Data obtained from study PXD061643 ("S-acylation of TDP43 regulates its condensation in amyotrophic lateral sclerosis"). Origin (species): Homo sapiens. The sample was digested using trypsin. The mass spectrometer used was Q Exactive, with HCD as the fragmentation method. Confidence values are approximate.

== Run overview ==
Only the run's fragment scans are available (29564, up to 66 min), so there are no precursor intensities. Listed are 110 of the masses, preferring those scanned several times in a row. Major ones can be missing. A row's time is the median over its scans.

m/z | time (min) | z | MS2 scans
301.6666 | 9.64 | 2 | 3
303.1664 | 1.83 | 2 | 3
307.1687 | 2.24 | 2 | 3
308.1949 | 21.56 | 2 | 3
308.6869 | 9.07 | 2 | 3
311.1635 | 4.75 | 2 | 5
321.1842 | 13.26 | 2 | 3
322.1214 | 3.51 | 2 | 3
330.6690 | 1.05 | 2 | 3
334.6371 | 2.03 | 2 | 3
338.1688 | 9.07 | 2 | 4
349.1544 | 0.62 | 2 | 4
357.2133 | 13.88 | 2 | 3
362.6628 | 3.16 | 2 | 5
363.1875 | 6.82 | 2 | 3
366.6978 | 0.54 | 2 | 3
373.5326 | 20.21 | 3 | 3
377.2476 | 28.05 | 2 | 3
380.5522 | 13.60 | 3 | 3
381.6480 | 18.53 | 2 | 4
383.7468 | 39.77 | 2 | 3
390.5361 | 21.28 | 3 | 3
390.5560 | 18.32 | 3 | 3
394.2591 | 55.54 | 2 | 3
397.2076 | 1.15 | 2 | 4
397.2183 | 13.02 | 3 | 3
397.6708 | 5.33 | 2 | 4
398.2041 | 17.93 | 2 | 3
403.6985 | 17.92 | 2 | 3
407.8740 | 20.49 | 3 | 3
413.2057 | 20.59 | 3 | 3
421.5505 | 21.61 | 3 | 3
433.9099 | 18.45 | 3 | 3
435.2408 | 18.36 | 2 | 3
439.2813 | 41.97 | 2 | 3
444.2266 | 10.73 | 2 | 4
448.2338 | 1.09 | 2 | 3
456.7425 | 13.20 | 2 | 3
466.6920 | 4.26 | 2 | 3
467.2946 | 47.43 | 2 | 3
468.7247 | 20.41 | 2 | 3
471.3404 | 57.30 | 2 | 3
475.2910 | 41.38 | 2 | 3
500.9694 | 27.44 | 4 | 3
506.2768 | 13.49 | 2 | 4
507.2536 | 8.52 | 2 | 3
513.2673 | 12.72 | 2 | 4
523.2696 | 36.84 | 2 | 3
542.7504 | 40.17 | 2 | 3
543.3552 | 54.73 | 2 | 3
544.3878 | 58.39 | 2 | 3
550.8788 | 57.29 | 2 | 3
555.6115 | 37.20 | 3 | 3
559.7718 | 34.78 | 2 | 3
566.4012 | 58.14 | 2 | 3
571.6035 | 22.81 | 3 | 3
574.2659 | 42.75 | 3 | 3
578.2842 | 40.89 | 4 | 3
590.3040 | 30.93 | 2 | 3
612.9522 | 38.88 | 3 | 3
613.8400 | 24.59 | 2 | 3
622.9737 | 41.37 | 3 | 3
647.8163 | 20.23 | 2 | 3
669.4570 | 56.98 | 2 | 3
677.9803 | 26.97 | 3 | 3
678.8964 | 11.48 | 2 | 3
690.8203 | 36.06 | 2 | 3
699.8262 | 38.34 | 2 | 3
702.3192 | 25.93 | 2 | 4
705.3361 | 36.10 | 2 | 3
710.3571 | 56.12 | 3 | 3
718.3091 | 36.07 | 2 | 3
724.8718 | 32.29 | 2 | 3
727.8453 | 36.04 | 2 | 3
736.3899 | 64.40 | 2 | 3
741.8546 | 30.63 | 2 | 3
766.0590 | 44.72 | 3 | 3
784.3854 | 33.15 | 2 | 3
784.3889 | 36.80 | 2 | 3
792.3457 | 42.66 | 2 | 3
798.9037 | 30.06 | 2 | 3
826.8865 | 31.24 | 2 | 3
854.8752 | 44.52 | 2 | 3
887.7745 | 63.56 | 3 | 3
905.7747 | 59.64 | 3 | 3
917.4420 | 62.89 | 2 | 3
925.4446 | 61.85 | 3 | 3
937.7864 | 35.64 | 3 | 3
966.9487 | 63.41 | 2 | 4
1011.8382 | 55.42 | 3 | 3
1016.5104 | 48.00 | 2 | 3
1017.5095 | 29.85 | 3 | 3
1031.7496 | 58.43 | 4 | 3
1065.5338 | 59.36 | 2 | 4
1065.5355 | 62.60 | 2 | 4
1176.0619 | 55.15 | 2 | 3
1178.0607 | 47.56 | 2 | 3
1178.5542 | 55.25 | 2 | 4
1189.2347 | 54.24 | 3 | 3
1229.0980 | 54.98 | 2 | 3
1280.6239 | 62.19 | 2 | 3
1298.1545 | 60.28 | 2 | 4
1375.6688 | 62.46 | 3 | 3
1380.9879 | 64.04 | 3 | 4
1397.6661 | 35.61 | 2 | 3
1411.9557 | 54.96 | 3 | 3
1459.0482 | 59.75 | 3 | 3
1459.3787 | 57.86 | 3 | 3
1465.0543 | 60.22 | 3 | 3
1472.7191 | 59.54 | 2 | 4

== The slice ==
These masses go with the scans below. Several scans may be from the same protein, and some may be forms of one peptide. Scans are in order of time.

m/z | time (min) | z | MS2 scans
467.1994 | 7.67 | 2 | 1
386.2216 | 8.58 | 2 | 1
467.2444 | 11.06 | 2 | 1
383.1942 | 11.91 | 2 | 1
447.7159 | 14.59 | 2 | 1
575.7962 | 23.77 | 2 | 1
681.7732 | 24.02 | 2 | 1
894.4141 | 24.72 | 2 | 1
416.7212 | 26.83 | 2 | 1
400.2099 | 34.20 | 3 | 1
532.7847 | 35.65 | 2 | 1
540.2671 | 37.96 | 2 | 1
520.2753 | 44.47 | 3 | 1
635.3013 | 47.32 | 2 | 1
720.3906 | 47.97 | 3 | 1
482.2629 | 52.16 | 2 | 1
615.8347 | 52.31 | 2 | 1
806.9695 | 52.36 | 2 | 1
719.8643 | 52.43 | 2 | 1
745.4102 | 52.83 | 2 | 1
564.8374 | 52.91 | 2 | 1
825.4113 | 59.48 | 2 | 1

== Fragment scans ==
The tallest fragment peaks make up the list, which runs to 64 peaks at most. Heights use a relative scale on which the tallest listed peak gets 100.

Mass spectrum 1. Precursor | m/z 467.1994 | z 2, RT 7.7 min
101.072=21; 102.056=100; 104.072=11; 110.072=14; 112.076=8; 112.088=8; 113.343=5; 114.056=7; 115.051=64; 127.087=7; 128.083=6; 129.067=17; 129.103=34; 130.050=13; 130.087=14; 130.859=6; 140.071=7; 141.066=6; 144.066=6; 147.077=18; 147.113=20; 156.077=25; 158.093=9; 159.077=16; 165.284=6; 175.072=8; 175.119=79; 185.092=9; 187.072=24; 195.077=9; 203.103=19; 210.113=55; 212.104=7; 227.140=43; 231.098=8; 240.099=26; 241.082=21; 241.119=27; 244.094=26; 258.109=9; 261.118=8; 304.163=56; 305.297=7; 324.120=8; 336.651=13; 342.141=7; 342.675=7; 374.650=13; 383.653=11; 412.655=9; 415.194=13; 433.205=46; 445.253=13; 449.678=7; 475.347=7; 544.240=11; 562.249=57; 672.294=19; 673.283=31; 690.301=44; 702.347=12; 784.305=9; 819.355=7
Likeliest peptide: GGEQEEER (firm, 99%)
Source protein: Nuclear migration protein nudC (NUDC, Q9Y266)
Ion assignments:
101.072=21 (immonium Q); 102.056=100 (immonium E); 104.072=11 (none); 110.072=14 (none); 112.076=8 (none); 112.088=8 (immonium R-NH3); 113.343=5 (none); 114.056=7 (none); 115.051=64 (b(2)); 127.087=7 (none); 128.083=6 (none); 129.067=17 (none); 129.103=34 (none); 130.050=13 (none); 130.087=14 (none); 130.859=6 (none); 140.071=7 (none); 141.066=6 (none); 144.066=6 (none); 147.077=18 (none); 147.113=20 (none); 156.077=25 (none); 158.093=9 (y(1)-NH3); 159.077=16 (none); 165.284=6 (none); 175.072=8 (none); 175.119=79 (y(1)); 185.092=9 (none); 187.072=24 (none); 195.077=9 (none); 203.103=19 (none); 210.113=55 (none); 212.104=7 (none); 227.140=43 (none); 231.098=8 (none); 240.099=26 (none); 241.082=21 (none); 241.119=27 (none); 244.094=26 (b(3)); 258.109=9 (none); 261.118=8 (none); 304.163=56 (y(2)); 305.297=7 (none); 324.120=8 (none); 336.651=13 (y(5)-H2O^2); 342.141=7 (none); 342.675=7 (none); 374.650=13 (none); 383.653=11 (none); 412.655=9 (none); 415.194=13 (y(3)-H2O); 433.205=46 (y(3)); 445.253=13 (none); 449.678=7 (none); 475.347=7 (none); 544.240=11 (y(4)-H2O); 562.249=57 (y(4)); 672.294=19 (y(5)-H2O); 673.283=31 (y(5)-NH3); 690.301=44 (y(5)); 702.347=12 (none); 784.305=9 (none); 819.355=7 (y(6))

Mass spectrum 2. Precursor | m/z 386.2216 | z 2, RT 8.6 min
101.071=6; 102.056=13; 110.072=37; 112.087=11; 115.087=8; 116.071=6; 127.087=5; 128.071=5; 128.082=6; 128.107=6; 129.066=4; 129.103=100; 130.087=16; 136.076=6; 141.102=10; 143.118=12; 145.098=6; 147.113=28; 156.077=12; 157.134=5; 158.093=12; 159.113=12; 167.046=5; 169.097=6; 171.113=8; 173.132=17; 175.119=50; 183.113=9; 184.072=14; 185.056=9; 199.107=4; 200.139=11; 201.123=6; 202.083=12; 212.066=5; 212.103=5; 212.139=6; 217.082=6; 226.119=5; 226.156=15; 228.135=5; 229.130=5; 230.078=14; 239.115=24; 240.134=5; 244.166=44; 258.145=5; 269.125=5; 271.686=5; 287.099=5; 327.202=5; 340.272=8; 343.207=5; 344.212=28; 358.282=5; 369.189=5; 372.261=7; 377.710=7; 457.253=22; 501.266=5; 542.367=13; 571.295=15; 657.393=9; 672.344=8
Likeliest peptide: NDGLKPK (firm, 99%)
Source protein: Activity-dependent neuroprotector homeobox protein (ADNP, Q9H2P0)
Ion assignments:
101.071=6 (none); 102.056=13 (none); 110.072=37 (none); 112.087=11 (none); 115.087=8 (none); 116.071=6 (none); 127.087=5 (none); 128.071=5 (none); 128.082=6 (none); 128.107=6 (none); 129.066=4 (none); 129.103=100 (y(1)-H2O); 130.087=16 (y(1)-NH3); 136.076=6 (none); 141.102=10 (none); 143.118=12 (none); 145.098=6 (none); 147.113=28 (y(1)); 156.077=12 (none); 157.134=5 (none); 158.093=12 (none); 159.113=12 (none); 167.046=5 (none); 169.097=6 (none); 171.113=8 (none); 173.132=17 (none); 175.119=50 (none); 183.113=9 (none); 184.072=14 (none); 185.056=9 (none); 199.107=4 (none); 200.139=11 (none); 201.123=6 (none); 202.083=12 (a(2)); 212.066=5 (b(2)-H2O); 212.103=5 (none); 212.139=6 (none); 217.082=6 (none); 226.119=5 (none); 226.156=15 (y(2)-H2O); 228.135=5 (none); 229.130=5 (none); 230.078=14 (b(2)); 239.115=24 (none); 240.134=5 (none); 244.166=44 (y(2)); 258.145=5 (none); 269.125=5 (none); 271.686=5 (y(5)^2); 287.099=5 (b(3)); 327.202=5 (none); 340.272=8 (none); 343.207=5 (none); 344.212=28 (none); 358.282=5 (none); 369.189=5 (none); 372.261=7 (y(3)); 377.710=7 (p-NH3^2); 457.253=22 (none); 501.266=5 (none); 542.367=13 (y(5)); 571.295=15 (none); 657.393=9 (y(6)); 672.344=8 (none)

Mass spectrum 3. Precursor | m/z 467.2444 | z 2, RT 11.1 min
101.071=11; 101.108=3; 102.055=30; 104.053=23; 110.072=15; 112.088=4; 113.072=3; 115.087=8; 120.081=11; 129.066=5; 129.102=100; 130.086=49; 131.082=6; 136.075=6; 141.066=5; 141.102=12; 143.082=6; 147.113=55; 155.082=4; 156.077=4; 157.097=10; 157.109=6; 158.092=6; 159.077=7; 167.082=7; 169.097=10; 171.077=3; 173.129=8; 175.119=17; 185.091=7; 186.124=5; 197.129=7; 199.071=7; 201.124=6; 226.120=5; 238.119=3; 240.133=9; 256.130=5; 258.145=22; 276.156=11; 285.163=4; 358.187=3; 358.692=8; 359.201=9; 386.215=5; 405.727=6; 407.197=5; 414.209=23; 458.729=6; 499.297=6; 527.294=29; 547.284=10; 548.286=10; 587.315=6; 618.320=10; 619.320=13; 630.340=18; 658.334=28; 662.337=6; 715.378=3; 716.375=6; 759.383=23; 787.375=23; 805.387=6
Likeliest peptide: RQELMEK (good, 95%)
Source protein: A-kinase anchor protein 8 (AKAP8, O43823)
Ion assignments:
101.071=11 (immonium Q); 101.108=3 (immonium K); 102.055=30 (immonium E); 104.053=23 (immonium M); 110.072=15 (none); 112.088=4 (immonium R-NH3); 113.072=3 (none); 115.087=8 (none); 120.081=11 (none); 129.066=5 (none); 129.102=100 (y(1)-H2O); 130.086=49 (y(1)-NH3); 131.082=6 (none); 136.075=6 (none); 141.066=5 (none); 141.102=12 (none); 143.082=6 (none); 147.113=55 (y(1)); 155.082=4 (none); 156.077=4 (none); 157.097=10 (none); 157.109=6 (none); 158.092=6 (none); 159.077=7 (none); 167.082=7 (none); 169.097=10 (none); 171.077=3 (none); 173.129=8 (none); 175.119=17 (none); 185.091=7 (none); 186.124=5 (none); 197.129=7 (none); 199.071=7 (none); 201.124=6 (none); 226.120=5 (none); 238.119=3 (none); 240.133=9 (none); 256.130=5 (none); 258.145=22 (y(2)-H2O); 276.156=11 (y(2)); 285.163=4 (none); 358.187=3 (none); 358.692=8 (none); 359.201=9 (none); 386.215=5 (a(3)); 405.727=6 (none); 407.197=5 (y(3)); 414.209=23 (b(3)); 458.729=6 (p-NH3^2); 499.297=6 (a(4)); 527.294=29 (b(4)); 547.284=10 (none); 548.286=10 (none); 587.315=6 (none); 618.320=10 (none); 619.320=13 (none); 630.340=18 (a(5)); 658.334=28 (b(5)); 662.337=6 (none); 715.378=3 (none); 716.375=6 (none); 759.383=23 (a(6)); 787.375=23 (b(6)); 805.387=6 (none)

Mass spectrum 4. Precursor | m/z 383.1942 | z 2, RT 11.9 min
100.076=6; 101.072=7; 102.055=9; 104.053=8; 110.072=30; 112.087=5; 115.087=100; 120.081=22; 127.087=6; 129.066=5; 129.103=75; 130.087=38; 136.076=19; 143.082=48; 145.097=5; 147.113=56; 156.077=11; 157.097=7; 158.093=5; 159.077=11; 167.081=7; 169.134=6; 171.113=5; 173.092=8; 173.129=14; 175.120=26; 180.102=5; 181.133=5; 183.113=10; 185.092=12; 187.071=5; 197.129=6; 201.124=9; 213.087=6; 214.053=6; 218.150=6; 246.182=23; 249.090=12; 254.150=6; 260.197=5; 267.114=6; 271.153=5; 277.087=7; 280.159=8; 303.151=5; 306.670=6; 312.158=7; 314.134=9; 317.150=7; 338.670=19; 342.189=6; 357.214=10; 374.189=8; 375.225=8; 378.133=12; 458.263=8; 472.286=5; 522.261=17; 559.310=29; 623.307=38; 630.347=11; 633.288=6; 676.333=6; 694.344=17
Likeliest peptide: AATM(+15.99)EVK (firm, 99%)
Source protein: Epiplakin (EPPK1, P58107)
Ion assignments:
100.076=6 (none); 101.072=7 (none); 102.055=9 (immonium E); 104.053=8 (immonium M); 110.072=30 (none); 112.087=5 (none); 115.087=100 (a(2)); 120.081=22 (none); 127.087=6 (none); 129.066=5 (none); 129.103=75 (y(1)-H2O); 130.087=38 (y(1)-NH3); 136.076=19 (none); 143.082=48 (b(2)); 145.097=5 (internal AT-CO); 147.113=56 (y(1)); 156.077=11 (none); 157.097=7 (none); 158.093=5 (none); 159.077=11 (none); 167.081=7 (none); 169.134=6 (none); 171.113=5 (none); 173.092=8 (internal AT); 173.129=14 (none); 175.120=26 (none); 180.102=5 (none); 181.133=5 (none); 183.113=10 (none); 185.092=12 (none); 187.071=5 (none); 197.129=6 (none); 201.124=9 (none); 213.087=6 (none); 214.053=6 (none); 218.150=6 (none); 246.182=23 (y(2)); 249.090=12 (internal TM(+15.99)); 254.150=6 (none); 260.197=5 (none); 267.114=6 (none); 271.153=5 (none); 277.087=7 (internal M(+15.99)E); 280.159=8 (y(5)-CH4SO^2); 303.151=5 (y(5)-H2O^2); 306.670=6 (none); 312.158=7 (y(5)^2); 314.134=9 (none); 317.150=7 (none); 338.670=19 (y(6)-H2O^2); 342.189=6 (none); 357.214=10 (y(3)-H2O); 374.189=8 (p-H2O^2); 375.225=8 (y(3)); 378.133=12 (internal TM(+15.99)E); 458.263=8 (y(4)-CH4SO); 472.286=5 (none); 522.261=17 (y(4)); 559.310=29 (y(5)-CH4SO); 623.307=38 (y(5)); 630.347=11 (y(6)-CH4SO); 633.288=6 (none); 676.333=6 (y(6)-H2O); 694.344=17 (y(6))

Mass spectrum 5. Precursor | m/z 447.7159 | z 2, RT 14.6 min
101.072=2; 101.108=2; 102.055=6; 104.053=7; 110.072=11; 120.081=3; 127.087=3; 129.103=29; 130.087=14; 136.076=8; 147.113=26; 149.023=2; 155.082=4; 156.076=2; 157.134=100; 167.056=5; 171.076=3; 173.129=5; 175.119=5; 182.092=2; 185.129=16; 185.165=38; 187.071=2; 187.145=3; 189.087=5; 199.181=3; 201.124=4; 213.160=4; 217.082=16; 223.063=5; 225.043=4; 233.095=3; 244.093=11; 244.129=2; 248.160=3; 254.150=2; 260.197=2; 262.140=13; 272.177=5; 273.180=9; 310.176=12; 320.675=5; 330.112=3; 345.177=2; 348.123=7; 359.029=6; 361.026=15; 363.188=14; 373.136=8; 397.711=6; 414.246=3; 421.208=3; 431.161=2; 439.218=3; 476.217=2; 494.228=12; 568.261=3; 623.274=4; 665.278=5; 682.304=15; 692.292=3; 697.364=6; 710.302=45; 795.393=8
Likeliest peptide: AISEMTDK (firm, 99%)
Source protein: ADP-ribosylation factor 4 (ARF4, P18085)
Ion assignments:
101.072=2 (none); 101.108=2 (immonium K); 102.055=6 (immonium E); 104.053=7 (immonium M); 110.072=11 (none); 120.081=3 (none); 127.087=3 (none); 129.103=29 (y(1)-H2O); 130.087=14 (y(1)-NH3); 136.076=8 (none); 147.113=26 (y(1)); 149.023=2 (none); 155.082=4 (none); 156.076=2 (none); 157.134=100 (a(2)); 167.056=5 (none); 171.076=3 (none); 173.129=5 (internal IS-CO); 175.119=5 (none); 182.092=2 (none); 185.129=16 (b(2)); 185.165=38 (none); 187.071=2 (none); 187.145=3 (none); 189.087=5 (internal SE-CO); 199.181=3 (none); 201.124=4 (internal IS); 213.160=4 (none); 217.082=16 (internal SE); 223.063=5 (none); 225.043=4 (none); 233.095=3 (internal MT); 244.093=11 (none); 244.129=2 (y(2)-H2O); 248.160=3 (none); 254.150=2 (b(3)-H2O); 260.197=2 (none); 262.140=13 (y(2)); 272.177=5 (none); 273.180=9 (none); 310.176=12 (none); 320.675=5 (none); 330.112=3 (internal SEM-H2O); 345.177=2 (y(3)-H2O); 348.123=7 (internal SEM); 359.029=6 (none); 361.026=15 (none); 363.188=14 (y(3)); 373.136=8 (none); 397.711=6 (none); 414.246=3 (none); 421.208=3 (none); 431.161=2 (none); 439.218=3 (none); 476.217=2 (y(4)-H2O); 494.228=12 (y(4)); 568.261=3 (none); 623.274=4 (y(5)); 665.278=5 (none); 682.304=15 (none); 692.292=3 (y(6)-H2O); 697.364=6 (none); 710.302=45 (y(6)); 795.393=8 (none)

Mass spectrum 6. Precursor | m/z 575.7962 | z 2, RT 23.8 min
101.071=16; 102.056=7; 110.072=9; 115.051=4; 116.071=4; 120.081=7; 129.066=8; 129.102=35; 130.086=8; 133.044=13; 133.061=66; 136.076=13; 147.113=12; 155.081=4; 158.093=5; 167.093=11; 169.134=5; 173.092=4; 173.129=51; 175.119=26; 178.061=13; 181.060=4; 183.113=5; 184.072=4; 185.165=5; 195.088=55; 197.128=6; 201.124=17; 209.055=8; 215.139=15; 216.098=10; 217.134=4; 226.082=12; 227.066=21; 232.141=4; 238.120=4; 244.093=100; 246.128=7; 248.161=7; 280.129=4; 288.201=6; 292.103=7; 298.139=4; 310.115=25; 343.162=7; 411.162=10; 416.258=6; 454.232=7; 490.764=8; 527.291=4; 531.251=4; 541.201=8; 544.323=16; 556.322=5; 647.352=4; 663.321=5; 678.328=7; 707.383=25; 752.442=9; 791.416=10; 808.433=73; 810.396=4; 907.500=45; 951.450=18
Likeliest peptide: DQVTYQQLR (firm, 99%)
Source protein: Epiplakin (EPPK1, P58107)
Ion assignments:
101.071=16 (immonium Q); 102.056=7 (none); 110.072=9 (none); 115.051=4 (none); 116.071=4 (none); 120.081=7 (none); 129.066=8 (none); 129.102=35 (none); 130.086=8 (none); 133.044=13 (none); 133.061=66 (none); 136.076=13 (immonium Y); 147.113=12 (none); 155.081=4 (none); 158.093=5 (y(1)-NH3); 167.093=11 (none); 169.134=5 (none); 173.092=4 (none); 173.129=51 (internal VT-CO); 175.119=26 (y(1)); 178.061=13 (none); 181.060=4 (none); 183.113=5 (internal VT-H2O); 184.072=4 (none); 185.165=5 (none); 195.088=55 (none); 197.128=6 (none); 201.124=17 (internal VT); 209.055=8 (none); 215.139=15 (none); 216.098=10 (a(2)); 217.134=4 (none); 226.082=12 (b(2)-H2O); 227.066=21 (b(2)-NH3); 232.141=4 (none); 238.120=4 (none); 244.093=100 (b(2)); 246.128=7 (none); 248.161=7 (none); 280.129=4 (none); 288.201=6 (y(2)); 292.103=7 (none); 298.139=4 (none); 310.115=25 (none); 343.162=7 (b(3)); 411.162=10 (none); 416.258=6 (y(3)); 454.232=7 (none); 490.764=8 (none); 527.291=4 (y(4)-NH3); 531.251=4 (none); 541.201=8 (none); 544.323=16 (y(4)); 556.322=5 (none); 647.352=4 (none); 663.321=5 (none); 678.328=7 (none); 707.383=25 (y(5)); 752.442=9 (none); 791.416=10 (none); 808.433=73 (y(6)); 810.396=4 (none); 907.500=45 (y(7)); 951.450=18 (none)

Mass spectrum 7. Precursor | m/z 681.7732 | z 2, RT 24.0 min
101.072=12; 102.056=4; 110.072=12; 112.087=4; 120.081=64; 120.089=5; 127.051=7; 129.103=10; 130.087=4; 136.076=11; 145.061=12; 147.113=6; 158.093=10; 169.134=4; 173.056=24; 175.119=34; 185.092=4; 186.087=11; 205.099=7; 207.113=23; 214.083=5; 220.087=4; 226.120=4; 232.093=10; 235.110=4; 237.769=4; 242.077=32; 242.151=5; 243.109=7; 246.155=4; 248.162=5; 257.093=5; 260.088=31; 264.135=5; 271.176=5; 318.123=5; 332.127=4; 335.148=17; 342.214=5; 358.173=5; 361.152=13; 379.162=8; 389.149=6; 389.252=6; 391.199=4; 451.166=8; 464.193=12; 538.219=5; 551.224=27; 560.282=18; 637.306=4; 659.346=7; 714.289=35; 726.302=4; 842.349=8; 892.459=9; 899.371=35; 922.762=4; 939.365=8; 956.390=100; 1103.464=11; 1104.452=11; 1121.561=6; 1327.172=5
Likeliest peptide: N(+0.98)GSFGGQYSEC(+57.02)R (firm, 98%)
Source protein: A-kinase anchor protein 8 (AKAP8, O43823)
Ion assignments:
101.072=12 (immonium Q); 102.056=4 (immonium E); 110.072=12 (none); 112.087=4 (immonium R-NH3); 120.081=64 (immonium F); 120.089=5 (none); 127.051=7 (none); 129.103=10 (none); 130.087=4 (none); 136.076=11 (immonium Y); 145.061=12 (a(2)); 147.113=6 (none); 158.093=10 (y(1)-NH3); 169.134=4 (none); 173.056=24 (b(2)); 175.119=34 (y(1)); 185.092=4 (none); 186.087=11 (internal GQ); 205.099=7 (internal FG); 207.113=23 (internal SF-CO); 214.083=5 (none); 220.087=4 (none); 226.120=4 (none); 232.093=10 (a(3)); 235.110=4 (internal SF); 237.769=4 (none); 242.077=32 (b(3)-H2O); 242.151=5 (none); 243.109=7 (internal GGQ); 246.155=4 (none); 248.162=5 (none); 257.093=5 (none); 260.088=31 (b(3)); 264.135=5 (none); 271.176=5 (none); 318.123=5 (y(2)-NH3); 332.127=4 (none); 335.148=17 (y(2)); 342.214=5 (none); 358.173=5 (none); 361.152=13 (internal QYS-H2O); 379.162=8 (internal QYS); 389.149=6 (b(4)-H2O); 389.252=6 (none); 391.199=4 (none); 451.166=8 (none); 464.193=12 (y(3)); 538.219=5 (none); 551.224=27 (y(4)); 560.282=18 (none); 637.306=4 (none); 659.346=7 (none); 714.289=35 (y(5)); 726.302=4 (none); 842.349=8 (y(6)); 892.459=9 (none); 899.371=35 (none); 922.762=4 (none); 939.365=8 (y(8)-NH3); 956.390=100 (y(8)); 1103.464=11 (y(9)); 1104.452=11 (none); 1121.561=6 (none); 1327.172=5 (none)

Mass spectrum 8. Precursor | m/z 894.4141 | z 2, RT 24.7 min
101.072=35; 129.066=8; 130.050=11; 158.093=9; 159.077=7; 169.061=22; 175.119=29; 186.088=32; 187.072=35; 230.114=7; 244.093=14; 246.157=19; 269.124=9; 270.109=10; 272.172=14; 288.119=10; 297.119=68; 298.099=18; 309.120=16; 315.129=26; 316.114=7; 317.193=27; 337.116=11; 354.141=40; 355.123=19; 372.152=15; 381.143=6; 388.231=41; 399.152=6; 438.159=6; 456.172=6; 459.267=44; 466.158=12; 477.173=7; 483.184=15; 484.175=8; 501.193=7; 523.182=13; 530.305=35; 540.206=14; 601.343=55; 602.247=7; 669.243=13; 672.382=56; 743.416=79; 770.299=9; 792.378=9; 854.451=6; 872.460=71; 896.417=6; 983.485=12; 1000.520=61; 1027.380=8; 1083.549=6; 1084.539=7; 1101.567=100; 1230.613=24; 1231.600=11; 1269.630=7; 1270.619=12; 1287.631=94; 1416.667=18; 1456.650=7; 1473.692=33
Likeliest peptide: no confident match

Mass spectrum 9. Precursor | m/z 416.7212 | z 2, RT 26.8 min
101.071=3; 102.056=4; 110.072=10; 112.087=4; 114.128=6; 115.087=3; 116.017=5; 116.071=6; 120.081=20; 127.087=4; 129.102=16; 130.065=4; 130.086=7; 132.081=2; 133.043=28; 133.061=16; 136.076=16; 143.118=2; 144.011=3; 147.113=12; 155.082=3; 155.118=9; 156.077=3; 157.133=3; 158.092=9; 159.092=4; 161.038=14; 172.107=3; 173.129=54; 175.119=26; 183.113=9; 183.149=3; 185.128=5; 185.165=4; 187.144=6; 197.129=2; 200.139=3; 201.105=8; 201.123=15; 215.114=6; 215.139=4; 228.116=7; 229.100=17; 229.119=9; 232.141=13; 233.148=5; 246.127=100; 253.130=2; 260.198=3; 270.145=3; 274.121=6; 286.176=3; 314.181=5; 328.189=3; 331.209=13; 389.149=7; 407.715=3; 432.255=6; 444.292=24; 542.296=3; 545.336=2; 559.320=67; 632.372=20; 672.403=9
Likeliest peptide: C(+57.02)IDLVGR (firm, 99%)
Source protein: Splicing factor 3B subunit 1 (SF3B1, O75533)
Ion assignments:
101.071=3 (none); 102.056=4 (none); 110.072=10 (none); 112.087=4 (immonium R-NH3); 114.128=6 (none); 115.087=3 (none); 116.017=5 (none); 116.071=6 (none); 120.081=20 (none); 127.087=4 (none); 129.102=16 (none); 130.065=4 (none); 130.086=7 (none); 132.081=2 (none); 133.043=28 (a(1)); 133.061=16 (none); 136.076=16 (none); 143.118=2 (none); 144.011=3 (none); 147.113=12 (none); 155.082=3 (none); 155.118=9 (none); 156.077=3 (none); 157.133=3 (none); 158.092=9 (y(1)-NH3); 159.092=4 (none); 161.038=14 (none); 172.107=3 (none); 173.129=54 (none); 175.119=26 (y(1)); 183.113=9 (none); 183.149=3 (none); 185.128=5 (none); 185.165=4 (none); 187.144=6 (none); 197.129=2 (none); 200.139=3 (none); 201.105=8 (none); 201.123=15 (internal ID-CO); 215.114=6 (y(2)-NH3); 215.139=4 (none); 228.116=7 (none); 229.100=17 (none); 229.119=9 (internal ID); 232.141=13 (y(2)); 233.148=5 (none); 246.127=100 (a(2)); 253.130=2 (none); 260.198=3 (none); 270.145=3 (none); 274.121=6 (b(2)); 286.176=3 (none); 314.181=5 (y(3)-NH3); 328.189=3 (y(6)-NH3^2); 331.209=13 (y(3)); 389.149=7 (b(3)); 407.715=3 (p-H2O^2); 432.255=6 (none); 444.292=24 (y(4)); 542.296=3 (y(5)-NH3); 545.336=2 (none); 559.320=67 (y(5)); 632.372=20 (none); 672.403=9 (y(6))

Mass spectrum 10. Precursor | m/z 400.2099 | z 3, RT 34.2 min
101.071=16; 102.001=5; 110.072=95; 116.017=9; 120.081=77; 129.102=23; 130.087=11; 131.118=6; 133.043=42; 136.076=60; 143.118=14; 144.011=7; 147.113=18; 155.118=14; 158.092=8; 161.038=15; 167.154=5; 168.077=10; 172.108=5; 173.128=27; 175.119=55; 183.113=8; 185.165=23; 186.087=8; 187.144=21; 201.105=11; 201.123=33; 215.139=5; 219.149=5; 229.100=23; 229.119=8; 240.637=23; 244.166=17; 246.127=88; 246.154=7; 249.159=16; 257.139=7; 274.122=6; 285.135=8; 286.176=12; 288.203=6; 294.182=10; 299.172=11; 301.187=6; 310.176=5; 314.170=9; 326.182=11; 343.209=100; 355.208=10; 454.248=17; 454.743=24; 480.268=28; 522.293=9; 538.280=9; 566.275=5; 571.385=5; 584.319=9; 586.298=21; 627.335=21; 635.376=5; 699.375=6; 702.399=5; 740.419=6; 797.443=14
Likeliest peptide: C(+57.02)LQGLFHPAR (firm, 99%)
Source protein: Splicing factor 3B subunit 1 (SF3B1, O75533)
Ion assignments:
101.071=16 (immonium Q); 102.001=5 (none); 110.072=95 (immonium H); 116.017=9 (none); 120.081=77 (immonium F); 129.102=23 (none); 130.087=11 (none); 131.118=6 (none); 133.043=42 (a(1)); 136.076=60 (none); 143.118=14 (none); 144.011=7 (none); 147.113=18 (none); 155.118=14 (none); 158.092=8 (y(1)-NH3); 161.038=15 (none); 167.154=5 (none); 168.077=10 (none); 172.108=5 (y(3)^2); 173.128=27 (none); 175.119=55 (y(1)); 183.113=8 (none); 185.165=23 (none); 186.087=8 (internal QG); 187.144=21 (none); 201.105=11 (none); 201.123=33 (none); 215.139=5 (none); 219.149=5 (none); 229.100=23 (none); 229.119=8 (none); 240.637=23 (y(4)^2); 244.166=17 (none); 246.127=88 (a(2)); 246.154=7 (y(2)); 249.159=16 (none); 257.139=7 (internal FH-CO); 274.122=6 (b(2)); 285.135=8 (internal FH); 286.176=12 (none); 288.203=6 (none); 294.182=10 (none); 299.172=11 (internal LQG); 301.187=6 (none); 310.176=5 (none); 314.170=9 (y(5)^2); 326.182=11 (y(3)-NH3); 343.209=100 (y(3)); 355.208=10 (none); 454.248=17 (none); 454.743=24 (y(8)-NH3^2); 480.268=28 (y(4)); 522.293=9 (none); 538.280=9 (none); 566.275=5 (none); 571.385=5 (none); 584.319=9 (none); 586.298=21 (none); 627.335=21 (y(5)); 635.376=5 (none); 699.375=6 (none); 702.399=5 (none); 740.419=6 (y(6)); 797.443=14 (y(7))

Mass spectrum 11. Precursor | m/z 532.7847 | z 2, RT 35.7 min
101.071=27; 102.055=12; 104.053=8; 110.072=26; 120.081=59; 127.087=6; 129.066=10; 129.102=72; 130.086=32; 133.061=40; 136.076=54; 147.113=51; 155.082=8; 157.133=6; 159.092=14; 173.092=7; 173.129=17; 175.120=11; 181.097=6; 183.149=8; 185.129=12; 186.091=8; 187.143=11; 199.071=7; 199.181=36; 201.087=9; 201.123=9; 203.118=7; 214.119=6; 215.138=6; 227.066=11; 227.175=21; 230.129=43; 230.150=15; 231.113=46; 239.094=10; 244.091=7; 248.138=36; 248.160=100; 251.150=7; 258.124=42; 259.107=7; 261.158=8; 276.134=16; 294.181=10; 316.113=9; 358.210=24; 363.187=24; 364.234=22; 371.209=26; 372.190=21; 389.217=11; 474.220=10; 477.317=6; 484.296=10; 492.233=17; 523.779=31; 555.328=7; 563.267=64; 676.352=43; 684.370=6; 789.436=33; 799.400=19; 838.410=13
Likeliest peptide: QFLLAEDTK (firm, 99%)
Source protein: Structural maintenance of chromosomes protein 2 (SMC2, O95347)
Ion assignments:
101.071=27 (a(1)); 102.055=12 (immonium E); 104.053=8 (none); 110.072=26 (none); 120.081=59 (immonium F); 127.087=6 (none); 129.066=10 (none); 129.102=72 (y(1)-H2O); 130.086=32 (y(1)-NH3); 133.061=40 (none); 136.076=54 (none); 147.113=51 (y(1)); 155.082=8 (none); 157.133=6 (internal LA-CO); 159.092=14 (none); 173.092=7 (internal AE-CO); 173.129=17 (none); 175.120=11 (none); 181.097=6 (none); 183.149=8 (none); 185.129=12 (internal LA); 186.091=8 (none); 187.143=11 (none); 199.071=7 (none); 199.181=36 (internal LL-CO); 201.087=9 (internal AE); 201.123=9 (none); 203.118=7 (none); 214.119=6 (none); 215.138=6 (none); 227.066=11 (none); 227.175=21 (internal LL); 230.129=43 (none); 230.150=15 (y(2)-H2O); 231.113=46 (none); 239.094=10 (none); 244.091=7 (none); 248.138=36 (a(2)); 248.160=100 (y(2)); 251.150=7 (none); 258.124=42 (b(2)-H2O); 259.107=7 (b(2)-NH3); 261.158=8 (internal FL); 276.134=16 (b(2)); 294.181=10 (none); 316.113=9 (internal AED); 358.210=24 (none); 363.187=24 (y(3)); 364.234=22 (none); 371.209=26 (b(3)-H2O); 372.190=21 (b(3)-NH3); 389.217=11 (b(3)); 474.220=10 (y(4)-H2O); 477.317=6 (none); 484.296=10 (b(4)-H2O); 492.233=17 (y(4)); 523.779=31 (p-H2O^2); 555.328=7 (b(5)-H2O); 563.267=64 (y(5)); 676.352=43 (y(6)); 684.370=6 (b(6)-H2O); 789.436=33 (y(7)); 799.400=19 (b(7)-H2O); 838.410=13 (none)

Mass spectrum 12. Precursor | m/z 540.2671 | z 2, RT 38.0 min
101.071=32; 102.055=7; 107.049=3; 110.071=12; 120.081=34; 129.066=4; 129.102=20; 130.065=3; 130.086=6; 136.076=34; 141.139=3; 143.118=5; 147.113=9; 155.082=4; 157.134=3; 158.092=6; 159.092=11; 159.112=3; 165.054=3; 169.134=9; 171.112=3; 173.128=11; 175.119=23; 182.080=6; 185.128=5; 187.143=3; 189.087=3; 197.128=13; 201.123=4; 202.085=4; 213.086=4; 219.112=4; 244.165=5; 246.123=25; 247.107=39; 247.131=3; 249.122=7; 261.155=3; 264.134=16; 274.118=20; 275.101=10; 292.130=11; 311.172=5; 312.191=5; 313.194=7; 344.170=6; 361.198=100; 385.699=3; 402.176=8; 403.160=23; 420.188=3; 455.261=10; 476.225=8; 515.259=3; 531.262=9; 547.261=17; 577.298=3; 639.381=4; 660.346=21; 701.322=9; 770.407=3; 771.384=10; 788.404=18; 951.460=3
Likeliest peptide: QYQLADWR (firm, 99%)
Source protein: Exosome complex component 10 (EXOSC10, Q01780)
Ion assignments:
101.071=32 (a(1)); 102.055=7 (none); 107.049=3 (none); 110.071=12 (none); 120.081=34 (none); 129.066=4 (none); 129.102=20 (none); 130.065=3 (none); 130.086=6 (none); 136.076=34 (immonium Y); 141.139=3 (none); 143.118=5 (none); 147.113=9 (none); 155.082=4 (none); 157.134=3 (internal LA-CO); 158.092=6 (y(1)-NH3); 159.092=11 (immonium W); 159.112=3 (none); 165.054=3 (none); 169.134=9 (none); 171.112=3 (none); 173.128=11 (none); 175.119=23 (y(1)); 182.080=6 (none); 185.128=5 (internal LA); 187.143=3 (none); 189.087=3 (none); 197.128=13 (none); 201.123=4 (none); 202.085=4 (none); 213.086=4 (none); 219.112=4 (none); 244.165=5 (none); 246.123=25 (none); 247.107=39 (none); 247.131=3 (none); 249.122=7 (none); 261.155=3 (none); 264.134=16 (a(2)); 274.118=20 (b(2)-H2O); 275.101=10 (b(2)-NH3); 292.130=11 (b(2)); 311.172=5 (none); 312.191=5 (none); 313.194=7 (none); 344.170=6 (y(2)-NH3); 361.198=100 (y(2)); 385.699=3 (y(6)-H2O^2); 402.176=8 (b(3)-H2O); 403.160=23 (b(3)-NH3); 420.188=3 (b(3)); 455.261=10 (none); 476.225=8 (y(3)); 515.259=3 (b(4)-H2O); 531.262=9 (p-H2O^2); 547.261=17 (y(4)); 577.298=3 (none); 639.381=4 (none); 660.346=21 (y(5)); 701.322=9 (b(6)-H2O); 770.407=3 (none); 771.384=10 (y(6)-NH3); 788.404=18 (y(6)); 951.460=3 (y(7))

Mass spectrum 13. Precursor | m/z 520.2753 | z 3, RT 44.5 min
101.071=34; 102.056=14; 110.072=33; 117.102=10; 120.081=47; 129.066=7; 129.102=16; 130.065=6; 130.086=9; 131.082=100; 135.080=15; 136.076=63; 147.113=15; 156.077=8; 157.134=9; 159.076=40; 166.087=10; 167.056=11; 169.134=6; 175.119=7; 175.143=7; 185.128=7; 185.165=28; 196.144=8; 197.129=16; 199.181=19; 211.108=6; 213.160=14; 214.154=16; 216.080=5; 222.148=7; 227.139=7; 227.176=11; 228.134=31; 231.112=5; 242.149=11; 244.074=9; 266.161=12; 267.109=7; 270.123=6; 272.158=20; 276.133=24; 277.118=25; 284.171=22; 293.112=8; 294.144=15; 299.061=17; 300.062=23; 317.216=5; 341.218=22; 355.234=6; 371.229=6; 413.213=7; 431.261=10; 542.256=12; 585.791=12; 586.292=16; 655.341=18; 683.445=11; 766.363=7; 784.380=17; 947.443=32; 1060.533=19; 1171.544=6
Likeliest peptide: SALVQIYELEEHK (firm, 99%)
Source protein: 5'-AMP-activated protein kinase subunit gamma-1 (PRKAG1, P54619)
Ion assignments:
101.071=34 (immonium Q); 102.056=14 (immonium E); 110.072=33 (immonium H); 117.102=10 (none); 120.081=47 (none); 129.066=7 (none); 129.102=16 (y(1)-H2O); 130.065=6 (none); 130.086=9 (y(1)-NH3); 131.082=100 (a(2)); 135.080=15 (none); 136.076=63 (immonium Y); 147.113=15 (y(1)); 156.077=8 (none); 157.134=9 (internal AL-CO); 159.076=40 (b(2)); 166.087=10 (none); 167.056=11 (none); 169.134=6 (none); 175.119=7 (none); 175.143=7 (none); 185.128=7 (internal AL); 185.165=28 (internal LV-CO); 196.144=8 (none); 197.129=16 (none); 199.181=19 (none); 211.108=6 (none); 213.160=14 (internal LV); 214.154=16 (internal QI-CO); 216.080=5 (none); 222.148=7 (none); 227.139=7 (none); 227.176=11 (none); 228.134=31 (internal VQ); 231.112=5 (none); 242.149=11 (internal QI); 244.074=9 (none); 266.161=12 (y(2)-H2O); 267.109=7 (internal EH); 270.123=6 (none); 272.158=20 (b(3)); 276.133=24 (none); 277.118=25 (none); 284.171=22 (y(2)); 293.112=8 (internal YE); 294.144=15 (none); 299.061=17 (none); 300.062=23 (none); 317.216=5 (none); 341.218=22 (internal LVQ); 355.234=6 (none); 371.229=6 (b(4)); 413.213=7 (y(3)); 431.261=10 (none); 542.256=12 (y(4)); 585.791=12 (y(9)-H2O^2); 586.292=16 (y(9)-NH3^2); 655.341=18 (y(5)); 683.445=11 (none); 766.363=7 (y(6)-H2O); 784.380=17 (y(6)); 947.443=32 (y(7)); 1060.533=19 (y(8)); 1171.544=6 (y(9)-NH3)

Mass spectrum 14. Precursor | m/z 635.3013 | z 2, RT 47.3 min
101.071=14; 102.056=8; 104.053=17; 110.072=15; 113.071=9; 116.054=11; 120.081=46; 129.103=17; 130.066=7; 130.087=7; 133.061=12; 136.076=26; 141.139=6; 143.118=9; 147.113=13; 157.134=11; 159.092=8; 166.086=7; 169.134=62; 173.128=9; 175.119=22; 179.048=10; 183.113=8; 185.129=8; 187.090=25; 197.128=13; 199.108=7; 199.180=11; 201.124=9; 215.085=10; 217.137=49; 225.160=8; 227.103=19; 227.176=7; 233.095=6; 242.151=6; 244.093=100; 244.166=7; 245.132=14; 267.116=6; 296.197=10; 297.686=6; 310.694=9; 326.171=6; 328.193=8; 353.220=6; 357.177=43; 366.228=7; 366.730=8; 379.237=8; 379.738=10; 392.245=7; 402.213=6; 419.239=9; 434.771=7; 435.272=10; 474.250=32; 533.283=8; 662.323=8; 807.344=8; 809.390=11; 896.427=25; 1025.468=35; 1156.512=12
Likeliest peptide: IMESFENPFR (firm, 99%)
Source protein: Exosome complex component 10 (EXOSC10, Q01780)
Ion assignments:
101.071=14 (none); 102.056=8 (immonium E); 104.053=17 (immonium M); 110.072=15 (none); 113.071=9 (none); 116.054=11 (none); 120.081=46 (immonium F); 129.103=17 (none); 130.066=7 (none); 130.087=7 (none); 133.061=12 (none); 136.076=26 (none); 141.139=6 (none); 143.118=9 (none); 147.113=13 (none); 157.134=11 (none); 159.092=8 (none); 166.086=7 (none); 169.134=62 (none); 173.128=9 (none); 175.119=22 (y(1)); 179.048=10 (none); 183.113=8 (none); 185.129=8 (none); 187.090=25 (none); 197.128=13 (none); 199.108=7 (none); 199.180=11 (none); 201.124=9 (none); 215.085=10 (none); 217.137=49 (a(2)); 225.160=8 (none); 227.103=19 (none); 227.176=7 (none); 233.095=6 (none); 242.151=6 (none); 244.093=100 (none); 244.166=7 (none); 245.132=14 (b(2)); 267.116=6 (none); 296.197=10 (none); 297.686=6 (none); 310.694=9 (none); 326.171=6 (none); 328.193=8 (none); 353.220=6 (none); 357.177=43 (none); 366.228=7 (none); 366.730=8 (none); 379.237=8 (none); 379.738=10 (none); 392.245=7 (none); 402.213=6 (y(3)-NH3); 419.239=9 (y(3)); 434.771=7 (none); 435.272=10 (none); 474.250=32 (none); 533.283=8 (y(4)); 662.323=8 (y(5)); 807.344=8 (none); 809.390=11 (y(6)); 896.427=25 (y(7)); 1025.468=35 (y(8)); 1156.512=12 (y(9))

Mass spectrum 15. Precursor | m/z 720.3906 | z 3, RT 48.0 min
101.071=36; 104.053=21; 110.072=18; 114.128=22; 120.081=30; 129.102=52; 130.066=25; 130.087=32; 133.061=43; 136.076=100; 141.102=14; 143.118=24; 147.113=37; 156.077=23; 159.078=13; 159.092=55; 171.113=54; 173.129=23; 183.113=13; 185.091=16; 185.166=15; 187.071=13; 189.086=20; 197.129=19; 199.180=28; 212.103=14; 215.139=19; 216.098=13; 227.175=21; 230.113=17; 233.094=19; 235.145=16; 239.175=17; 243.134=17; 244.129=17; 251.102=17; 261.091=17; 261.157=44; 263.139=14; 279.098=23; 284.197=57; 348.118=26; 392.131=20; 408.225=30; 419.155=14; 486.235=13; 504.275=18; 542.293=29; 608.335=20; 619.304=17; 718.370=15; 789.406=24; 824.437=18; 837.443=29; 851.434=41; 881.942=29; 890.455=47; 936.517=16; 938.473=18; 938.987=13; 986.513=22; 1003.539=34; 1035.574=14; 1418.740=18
Likeliest peptide: LGLLDTQTSQVLTAVDKDNK (firm, 99%)
Source protein: Epiplakin (EPPK1, P58107)
Ion assignments:
101.071=36 (immonium Q); 104.053=21 (none); 110.072=18 (none); 114.128=22 (none); 120.081=30 (none); 129.102=52 (y(1)-H2O); 130.066=25 (none); 130.087=32 (y(1)-NH3); 133.061=43 (none); 136.076=100 (none); 141.102=14 (none); 143.118=24 (a(2)); 147.113=37 (y(1)); 156.077=23 (none); 159.078=13 (none); 159.092=55 (none); 171.113=54 (b(2)); 173.129=23 (none); 183.113=13 (none); 185.091=16 (none); 185.166=15 (none); 187.071=13 (none); 189.086=20 (none); 197.129=19 (none); 199.180=28 (none); 212.103=14 (none); 215.139=19 (none); 216.098=13 (none); 227.175=21 (none); 230.113=17 (none); 233.094=19 (none); 235.145=16 (none); 239.175=17 (none); 243.134=17 (none); 244.129=17 (y(2)-NH3); 251.102=17 (none); 261.091=17 (none); 261.157=44 (y(2)); 263.139=14 (none); 279.098=23 (none); 284.197=57 (b(3)); 348.118=26 (none); 392.131=20 (none); 408.225=30 (none); 419.155=14 (none); 486.235=13 (none); 504.275=18 (y(4)); 542.293=29 (none); 608.335=20 (none); 619.304=17 (y(5)); 718.370=15 (y(6)); 789.406=24 (y(7)); 824.437=18 (y(15)^2); 837.443=29 (none); 851.434=41 (none); 881.942=29 (y(16)^2); 890.455=47 (y(8)); 936.517=16 (none); 938.473=18 (y(17)^2); 938.987=13 (none); 986.513=22 (y(9)-NH3); 1003.539=34 (y(9)); 1035.574=14 (none); 1418.740=18 (y(13))

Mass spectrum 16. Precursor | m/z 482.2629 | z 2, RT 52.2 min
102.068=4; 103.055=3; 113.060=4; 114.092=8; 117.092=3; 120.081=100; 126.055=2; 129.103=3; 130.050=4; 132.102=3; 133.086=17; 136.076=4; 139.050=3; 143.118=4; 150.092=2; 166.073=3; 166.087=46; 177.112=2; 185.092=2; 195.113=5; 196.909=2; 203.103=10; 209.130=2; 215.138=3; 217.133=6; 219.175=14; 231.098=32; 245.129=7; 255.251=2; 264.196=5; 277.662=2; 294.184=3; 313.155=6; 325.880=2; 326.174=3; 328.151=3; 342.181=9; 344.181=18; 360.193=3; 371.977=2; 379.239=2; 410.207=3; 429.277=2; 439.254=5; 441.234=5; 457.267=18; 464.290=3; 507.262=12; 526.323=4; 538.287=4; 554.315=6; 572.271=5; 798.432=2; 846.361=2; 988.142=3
Likeliest peptide: TEILPPFF (firm, 99%)
Source protein: Splicing factor 3B subunit 1 (SF3B1, O75533)
Ion assignments:
102.068=4 (none); 103.055=3 (none); 113.060=4 (none); 114.092=8 (none); 117.092=3 (none); 120.081=100 (immonium F); 126.055=2 (none); 129.103=3 (none); 130.050=4 (none); 132.102=3 (none); 133.086=17 (none); 136.076=4 (none); 139.050=3 (none); 143.118=4 (none); 150.092=2 (none); 166.073=3 (none); 166.087=46 (y(1)); 177.112=2 (none); 185.092=2 (none); 195.113=5 (internal PP); 196.909=2 (none); 203.103=10 (a(2)); 209.130=2 (none); 215.138=3 (none); 217.133=6 (internal PF-CO); 219.175=14 (none); 231.098=32 (b(2)); 245.129=7 (internal PF); 255.251=2 (none); 264.196=5 (none); 277.662=2 (none); 294.184=3 (none); 313.155=6 (y(2)); 325.880=2 (none); 326.174=3 (b(3)-H2O); 328.151=3 (none); 342.181=9 (internal PPF); 344.181=18 (b(3)); 360.193=3 (none); 371.977=2 (none); 379.239=2 (none); 410.207=3 (y(3)); 429.277=2 (none); 439.254=5 (b(4)-H2O); 441.234=5 (none); 457.267=18 (b(4)); 464.290=3 (none); 507.262=12 (y(4)); 526.323=4 (a(5)); 538.287=4 (none); 554.315=6 (b(5)); 572.271=5 (none); 798.432=2 (b(7)); 846.361=2 (none); 988.142=3 (none)

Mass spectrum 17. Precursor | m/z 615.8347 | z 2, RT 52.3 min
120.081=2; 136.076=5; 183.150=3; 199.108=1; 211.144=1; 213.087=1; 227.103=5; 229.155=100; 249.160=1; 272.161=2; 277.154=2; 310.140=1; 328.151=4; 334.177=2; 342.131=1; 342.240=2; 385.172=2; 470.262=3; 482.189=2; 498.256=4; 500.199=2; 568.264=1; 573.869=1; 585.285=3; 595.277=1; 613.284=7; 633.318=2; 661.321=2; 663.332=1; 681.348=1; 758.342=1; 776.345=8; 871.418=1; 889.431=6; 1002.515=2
Likeliest peptide: DPETGLYLLPL (firm, 99%)
Source protein: Epiplakin (EPPK1, P58107)
Ion assignments:
120.081=2 (none); 136.076=5 (immonium Y); 183.150=3 (none); 199.108=1 (internal PE-CO); 211.144=1 (y(2)-H2O); 213.087=1 (b(2)); 227.103=5 (internal PE); 229.155=100 (y(2)); 249.160=1 (internal LY-CO); 272.161=2 (internal TGL); 277.154=2 (internal LY); 310.140=1 (internal PET-H2O); 328.151=4 (internal PET); 334.177=2 (internal GLY); 342.131=1 (b(3)); 342.240=2 (y(3)); 385.172=2 (internal PETG); 470.262=3 (none); 482.189=2 (b(5)-H2O); 498.256=4 (internal PETGL); 500.199=2 (b(5)); 568.264=1 (none); 573.869=1 (none); 585.285=3 (a(6)); 595.277=1 (b(6)-H2O); 613.284=7 (b(6)); 633.318=2 (none); 661.321=2 (internal PETGLY); 663.332=1 (none); 681.348=1 (none); 758.342=1 (b(7)-H2O); 776.345=8 (b(7)); 871.418=1 (b(8)-H2O); 889.431=6 (b(8)); 1002.515=2 (b(9))

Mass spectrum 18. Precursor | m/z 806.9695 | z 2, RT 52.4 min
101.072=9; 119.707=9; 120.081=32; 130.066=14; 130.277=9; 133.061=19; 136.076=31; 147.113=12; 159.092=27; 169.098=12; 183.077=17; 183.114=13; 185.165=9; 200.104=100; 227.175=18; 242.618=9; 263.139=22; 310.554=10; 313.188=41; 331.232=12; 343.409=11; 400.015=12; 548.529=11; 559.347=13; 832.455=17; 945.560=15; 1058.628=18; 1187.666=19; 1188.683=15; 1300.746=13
Likeliest peptide: AQIIELLC(+57.02)IVEALK (firm, 99%)
Source protein: CD2-associated protein (CD2AP, Q9Y5K6)
Ion assignments:
101.072=9 (immonium Q); 119.707=9 (none); 120.081=32 (none); 130.066=14 (none); 130.277=9 (none); 133.061=19 (none); 136.076=31 (none); 147.113=12 (y(1)); 159.092=27 (none); 169.098=12 (none); 183.077=17 (b(2)-NH3); 183.114=13 (none); 185.165=9 (none); 200.104=100 (b(2)); 227.175=18 (internal II); 242.618=9 (none); 263.139=22 (none); 310.554=10 (none); 313.188=41 (b(3)); 331.232=12 (y(3)); 343.409=11 (none); 400.015=12 (none); 548.529=11 (none); 559.347=13 (y(5)); 832.455=17 (y(7)); 945.560=15 (y(8)); 1058.628=18 (y(9)); 1187.666=19 (y(10)); 1188.683=15 (none); 1300.746=13 (y(11))

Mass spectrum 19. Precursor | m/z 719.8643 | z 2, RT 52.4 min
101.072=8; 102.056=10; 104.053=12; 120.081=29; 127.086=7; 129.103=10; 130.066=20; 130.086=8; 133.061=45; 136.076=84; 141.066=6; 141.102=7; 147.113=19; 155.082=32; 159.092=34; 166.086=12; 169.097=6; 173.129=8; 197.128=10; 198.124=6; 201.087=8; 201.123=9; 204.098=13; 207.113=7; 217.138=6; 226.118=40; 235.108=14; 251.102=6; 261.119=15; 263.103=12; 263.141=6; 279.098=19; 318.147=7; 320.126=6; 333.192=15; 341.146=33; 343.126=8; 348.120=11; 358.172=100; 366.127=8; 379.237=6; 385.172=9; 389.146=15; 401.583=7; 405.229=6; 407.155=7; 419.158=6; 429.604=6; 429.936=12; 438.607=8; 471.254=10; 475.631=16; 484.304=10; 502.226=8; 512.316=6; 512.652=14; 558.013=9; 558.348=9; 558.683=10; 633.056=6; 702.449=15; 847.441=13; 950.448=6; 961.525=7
Likeliest peptide: DFGSIFSTLLPGAN (firm, 99%)
Source protein: Structural maintenance of chromosomes protein 2 (SMC2, O95347)
Ion assignments:
101.072=8 (none); 102.056=10 (none); 104.053=12 (none); 120.081=29 (immonium F); 127.086=7 (none); 129.103=10 (none); 130.066=20 (none); 130.086=8 (none); 133.061=45 (y(1)); 136.076=84 (none); 141.066=6 (none); 141.102=7 (none); 147.113=19 (none); 155.082=32 (none); 159.092=34 (none); 166.086=12 (none); 169.097=6 (none); 173.129=8 (none); 197.128=10 (none); 198.124=6 (none); 201.087=8 (none); 201.123=9 (none); 204.098=13 (y(2)); 207.113=7 (none); 217.138=6 (none); 226.118=40 (internal PGA); 235.108=14 (a(2)); 251.102=6 (none); 261.119=15 (y(3)); 263.103=12 (b(2)); 263.141=6 (none); 279.098=19 (none); 318.147=7 (none); 320.126=6 (b(3)); 333.192=15 (none); 341.146=33 (y(4)-NH3); 343.126=8 (none); 348.120=11 (none); 358.172=100 (y(4)); 366.127=8 (none); 379.237=6 (none); 385.172=9 (none); 389.146=15 (b(4)-H2O); 401.583=7 (none); 405.229=6 (none); 407.155=7 (b(4)); 419.158=6 (none); 429.604=6 (none); 429.936=12 (none); 438.607=8 (none); 471.254=10 (y(5)); 475.631=16 (none); 484.304=10 (none); 502.226=8 (b(5)-H2O); 512.316=6 (none); 512.652=14 (none); 558.013=9 (none); 558.348=9 (none); 558.683=10 (none); 633.056=6 (none); 702.449=15 (none); 847.441=13 (none); 950.448=6 (none); 961.525=7 (none)

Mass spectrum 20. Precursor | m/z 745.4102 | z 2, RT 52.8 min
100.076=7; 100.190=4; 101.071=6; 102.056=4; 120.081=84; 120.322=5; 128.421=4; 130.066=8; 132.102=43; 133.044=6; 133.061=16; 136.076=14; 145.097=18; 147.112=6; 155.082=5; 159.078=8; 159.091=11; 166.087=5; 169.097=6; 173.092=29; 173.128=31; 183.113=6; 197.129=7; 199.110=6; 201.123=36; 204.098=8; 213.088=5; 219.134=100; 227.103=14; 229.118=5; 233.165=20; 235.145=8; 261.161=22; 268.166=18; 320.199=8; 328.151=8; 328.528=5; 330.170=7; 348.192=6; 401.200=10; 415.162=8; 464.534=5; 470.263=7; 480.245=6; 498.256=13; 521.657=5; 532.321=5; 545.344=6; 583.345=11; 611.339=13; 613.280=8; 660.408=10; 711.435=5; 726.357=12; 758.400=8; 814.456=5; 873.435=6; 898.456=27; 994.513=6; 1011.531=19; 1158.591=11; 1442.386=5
Likeliest peptide: ATLDPETGLLFLSL (firm, 99%)
Source protein: Epiplakin (EPPK1, P58107)
Ion assignments:
100.076=7 (none); 100.190=4 (none); 101.071=6 (none); 102.056=4 (immonium E); 120.081=84 (immonium F); 120.322=5 (none); 128.421=4 (none); 130.066=8 (none); 132.102=43 (y(1)); 133.044=6 (none); 133.061=16 (none); 136.076=14 (none); 145.097=18 (a(2)); 147.112=6 (none); 155.082=5 (b(2)-H2O); 159.078=8 (internal TG); 159.091=11 (none); 166.087=5 (none); 169.097=6 (none); 173.092=29 (b(2)); 173.128=31 (none); 183.113=6 (none); 197.129=7 (none); 199.110=6 (none); 201.123=36 (y(2)-H2O); 204.098=8 (none); 213.088=5 (internal DP); 219.134=100 (y(2)); 227.103=14 (internal PE); 229.118=5 (internal LD); 233.165=20 (internal LF-CO); 235.145=8 (none); 261.161=22 (internal LF); 268.166=18 (b(3)-H2O); 320.199=8 (none); 328.151=8 (internal PET); 328.528=5 (none); 330.170=7 (none); 348.192=6 (internal FLS); 401.200=10 (b(4)); 415.162=8 (none); 464.534=5 (none); 470.263=7 (a(5)); 480.245=6 (b(5)-H2O); 498.256=13 (b(5)); 521.657=5 (none); 532.321=5 (none); 545.344=6 (none); 583.345=11 (none); 611.339=13 (internal PETGLL); 613.280=8 (none); 660.408=10 (none); 711.435=5 (none); 726.357=12 (none); 758.400=8 (none); 814.456=5 (none); 873.435=6 (none); 898.456=27 (b(9)); 994.513=6 (none); 1011.531=19 (b(10)); 1158.591=11 (b(11)); 1442.386=5 (none)

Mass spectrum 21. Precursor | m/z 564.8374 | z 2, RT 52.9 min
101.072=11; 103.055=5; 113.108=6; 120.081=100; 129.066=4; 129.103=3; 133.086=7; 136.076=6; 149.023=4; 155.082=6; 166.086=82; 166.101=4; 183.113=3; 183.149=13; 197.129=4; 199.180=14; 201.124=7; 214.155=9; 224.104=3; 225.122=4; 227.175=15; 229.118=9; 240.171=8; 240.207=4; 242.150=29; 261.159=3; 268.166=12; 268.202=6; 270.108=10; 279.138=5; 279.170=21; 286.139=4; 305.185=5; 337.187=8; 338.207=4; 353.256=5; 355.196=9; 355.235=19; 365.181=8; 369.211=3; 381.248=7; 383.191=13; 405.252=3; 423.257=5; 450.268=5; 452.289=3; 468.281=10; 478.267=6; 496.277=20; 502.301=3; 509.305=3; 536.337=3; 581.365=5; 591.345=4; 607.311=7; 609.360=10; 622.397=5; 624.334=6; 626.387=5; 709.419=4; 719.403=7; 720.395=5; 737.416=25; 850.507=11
Likeliest peptide: LDGPILQILF (firm, 99%)
Source protein: Zinc finger CCHC domain-containing protein 8 (ZCCHC8, Q6NZY4)
Ion assignments:
101.072=11 (immonium Q); 103.055=5 (none); 113.108=6 (none); 120.081=100 (immonium F); 129.066=4 (none); 129.103=3 (none); 133.086=7 (none); 136.076=6 (none); 149.023=4 (none); 155.082=6 (internal GP); 166.086=82 (y(1)); 166.101=4 (none); 183.113=3 (none); 183.149=13 (none); 197.129=4 (none); 199.180=14 (internal IL-CO); 201.124=7 (a(2)); 214.155=9 (internal LQ-CO); 224.104=3 (none); 225.122=4 (none); 227.175=15 (internal IL); 229.118=9 (b(2)); 240.171=8 (none); 240.207=4 (none); 242.150=29 (internal LQ); 261.159=3 (y(2)-H2O); 268.166=12 (internal GPI); 268.202=6 (none); 270.108=10 (internal DGP); 279.138=5 (none); 279.170=21 (y(2)); 286.139=4 (b(3)); 305.185=5 (none); 337.187=8 (none); 338.207=4 (none); 353.256=5 (none); 355.196=9 (a(4)); 355.235=19 (internal ILQ); 365.181=8 (b(4)-H2O); 369.211=3 (none); 381.248=7 (internal GPIL); 383.191=13 (b(4)); 405.252=3 (none); 423.257=5 (none); 450.268=5 (none); 452.289=3 (internal PILQ); 468.281=10 (a(5)); 478.267=6 (b(5)-H2O); 496.277=20 (b(5)); 502.301=3 (y(4)-H2O); 509.305=3 (none); 536.337=3 (none); 581.365=5 (a(6)); 591.345=4 (b(6)-H2O); 607.311=7 (none); 609.360=10 (b(6)); 622.397=5 (none); 624.334=6 (none); 626.387=5 (none); 709.419=4 (a(7)); 719.403=7 (b(7)-H2O); 720.395=5 (b(7)-NH3); 737.416=25 (b(7)); 850.507=11 (b(8))

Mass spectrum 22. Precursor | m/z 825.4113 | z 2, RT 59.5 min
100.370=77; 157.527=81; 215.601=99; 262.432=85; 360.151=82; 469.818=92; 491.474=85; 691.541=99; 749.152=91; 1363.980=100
Likeliest peptide: unknown

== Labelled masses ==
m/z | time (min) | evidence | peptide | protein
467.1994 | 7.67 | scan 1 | GGEQEEER | NUDC
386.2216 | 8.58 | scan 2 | NDGLKPK | ADNP
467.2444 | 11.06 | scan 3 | RQELMEK | AKAP8
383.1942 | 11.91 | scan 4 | AATM(+15.99)EVK | EPPK1
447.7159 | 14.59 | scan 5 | AISEMTDK | ARF4
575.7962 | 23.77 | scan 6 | DQVTYQQLR | EPPK1
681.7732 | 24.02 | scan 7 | N(+0.98)GSFGGQYSEC(+57.02)R | AKAP8
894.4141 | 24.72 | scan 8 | not assigned | -
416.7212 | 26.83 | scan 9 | C(+57.02)IDLVGR | SF3B1
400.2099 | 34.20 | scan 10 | C(+57.02)LQGLFHPAR | SF3B1
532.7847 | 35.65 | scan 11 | QFLLAEDTK | SMC2
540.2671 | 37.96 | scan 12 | QYQLADWR | EXOSC10
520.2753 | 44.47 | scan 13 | SALVQIYELEEHK | PRKAG1
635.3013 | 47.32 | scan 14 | IMESFENPFR | EXOSC10
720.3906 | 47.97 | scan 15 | LGLLDTQTSQVLTAVDKDNK | EPPK1
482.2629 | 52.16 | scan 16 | TEILPPFF | SF3B1
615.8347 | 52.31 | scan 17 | DPETGLYLLPL | EPPK1
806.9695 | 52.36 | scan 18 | AQIIELLC(+57.02)IVEALK | CD2AP
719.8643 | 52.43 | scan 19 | DFGSIFSTLLPGAN | SMC2
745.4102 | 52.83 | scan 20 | ATLDPETGLLFLSL | EPPK1
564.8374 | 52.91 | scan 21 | LDGPILQILF | ZCCHC8
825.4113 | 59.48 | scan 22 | not assigned | -

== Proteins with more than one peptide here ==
- Scans 3 and 7: 2 peptides of A-kinase anchor protein 8 (AKAP8, O43823). These scans cover residues 163-174 and 448-454 of its 692 residues.
- Scans 4, 6, 15, 17 and 20: 5 peptides of Epiplakin (EPPK1, P58107). These scans cover residues 788-798, 1382-1401, 1410-1418, 2519-2525 and 5072-5085 of its 5088 residues.
- Scans 9, 10 and 16: 3 peptides of Splicing factor 3B subunit 1 (SF3B1, O75533). These scans cover residues 808-815, 1035-1041 and 1250-1259 of its 1304 residues.
- Scans 11 and 19: 2 peptides of Structural maintenance of chromosomes protein 2 (SMC2, O95347). These scans cover residues 238-246 and 1040-1053 of its 1197 residues.
- Scans 12 and 14: 2 peptides of Exosome complex component 10 (EXOSC10, Q01780). These scans cover residues 418-425 and 684-693 of its 885 residues.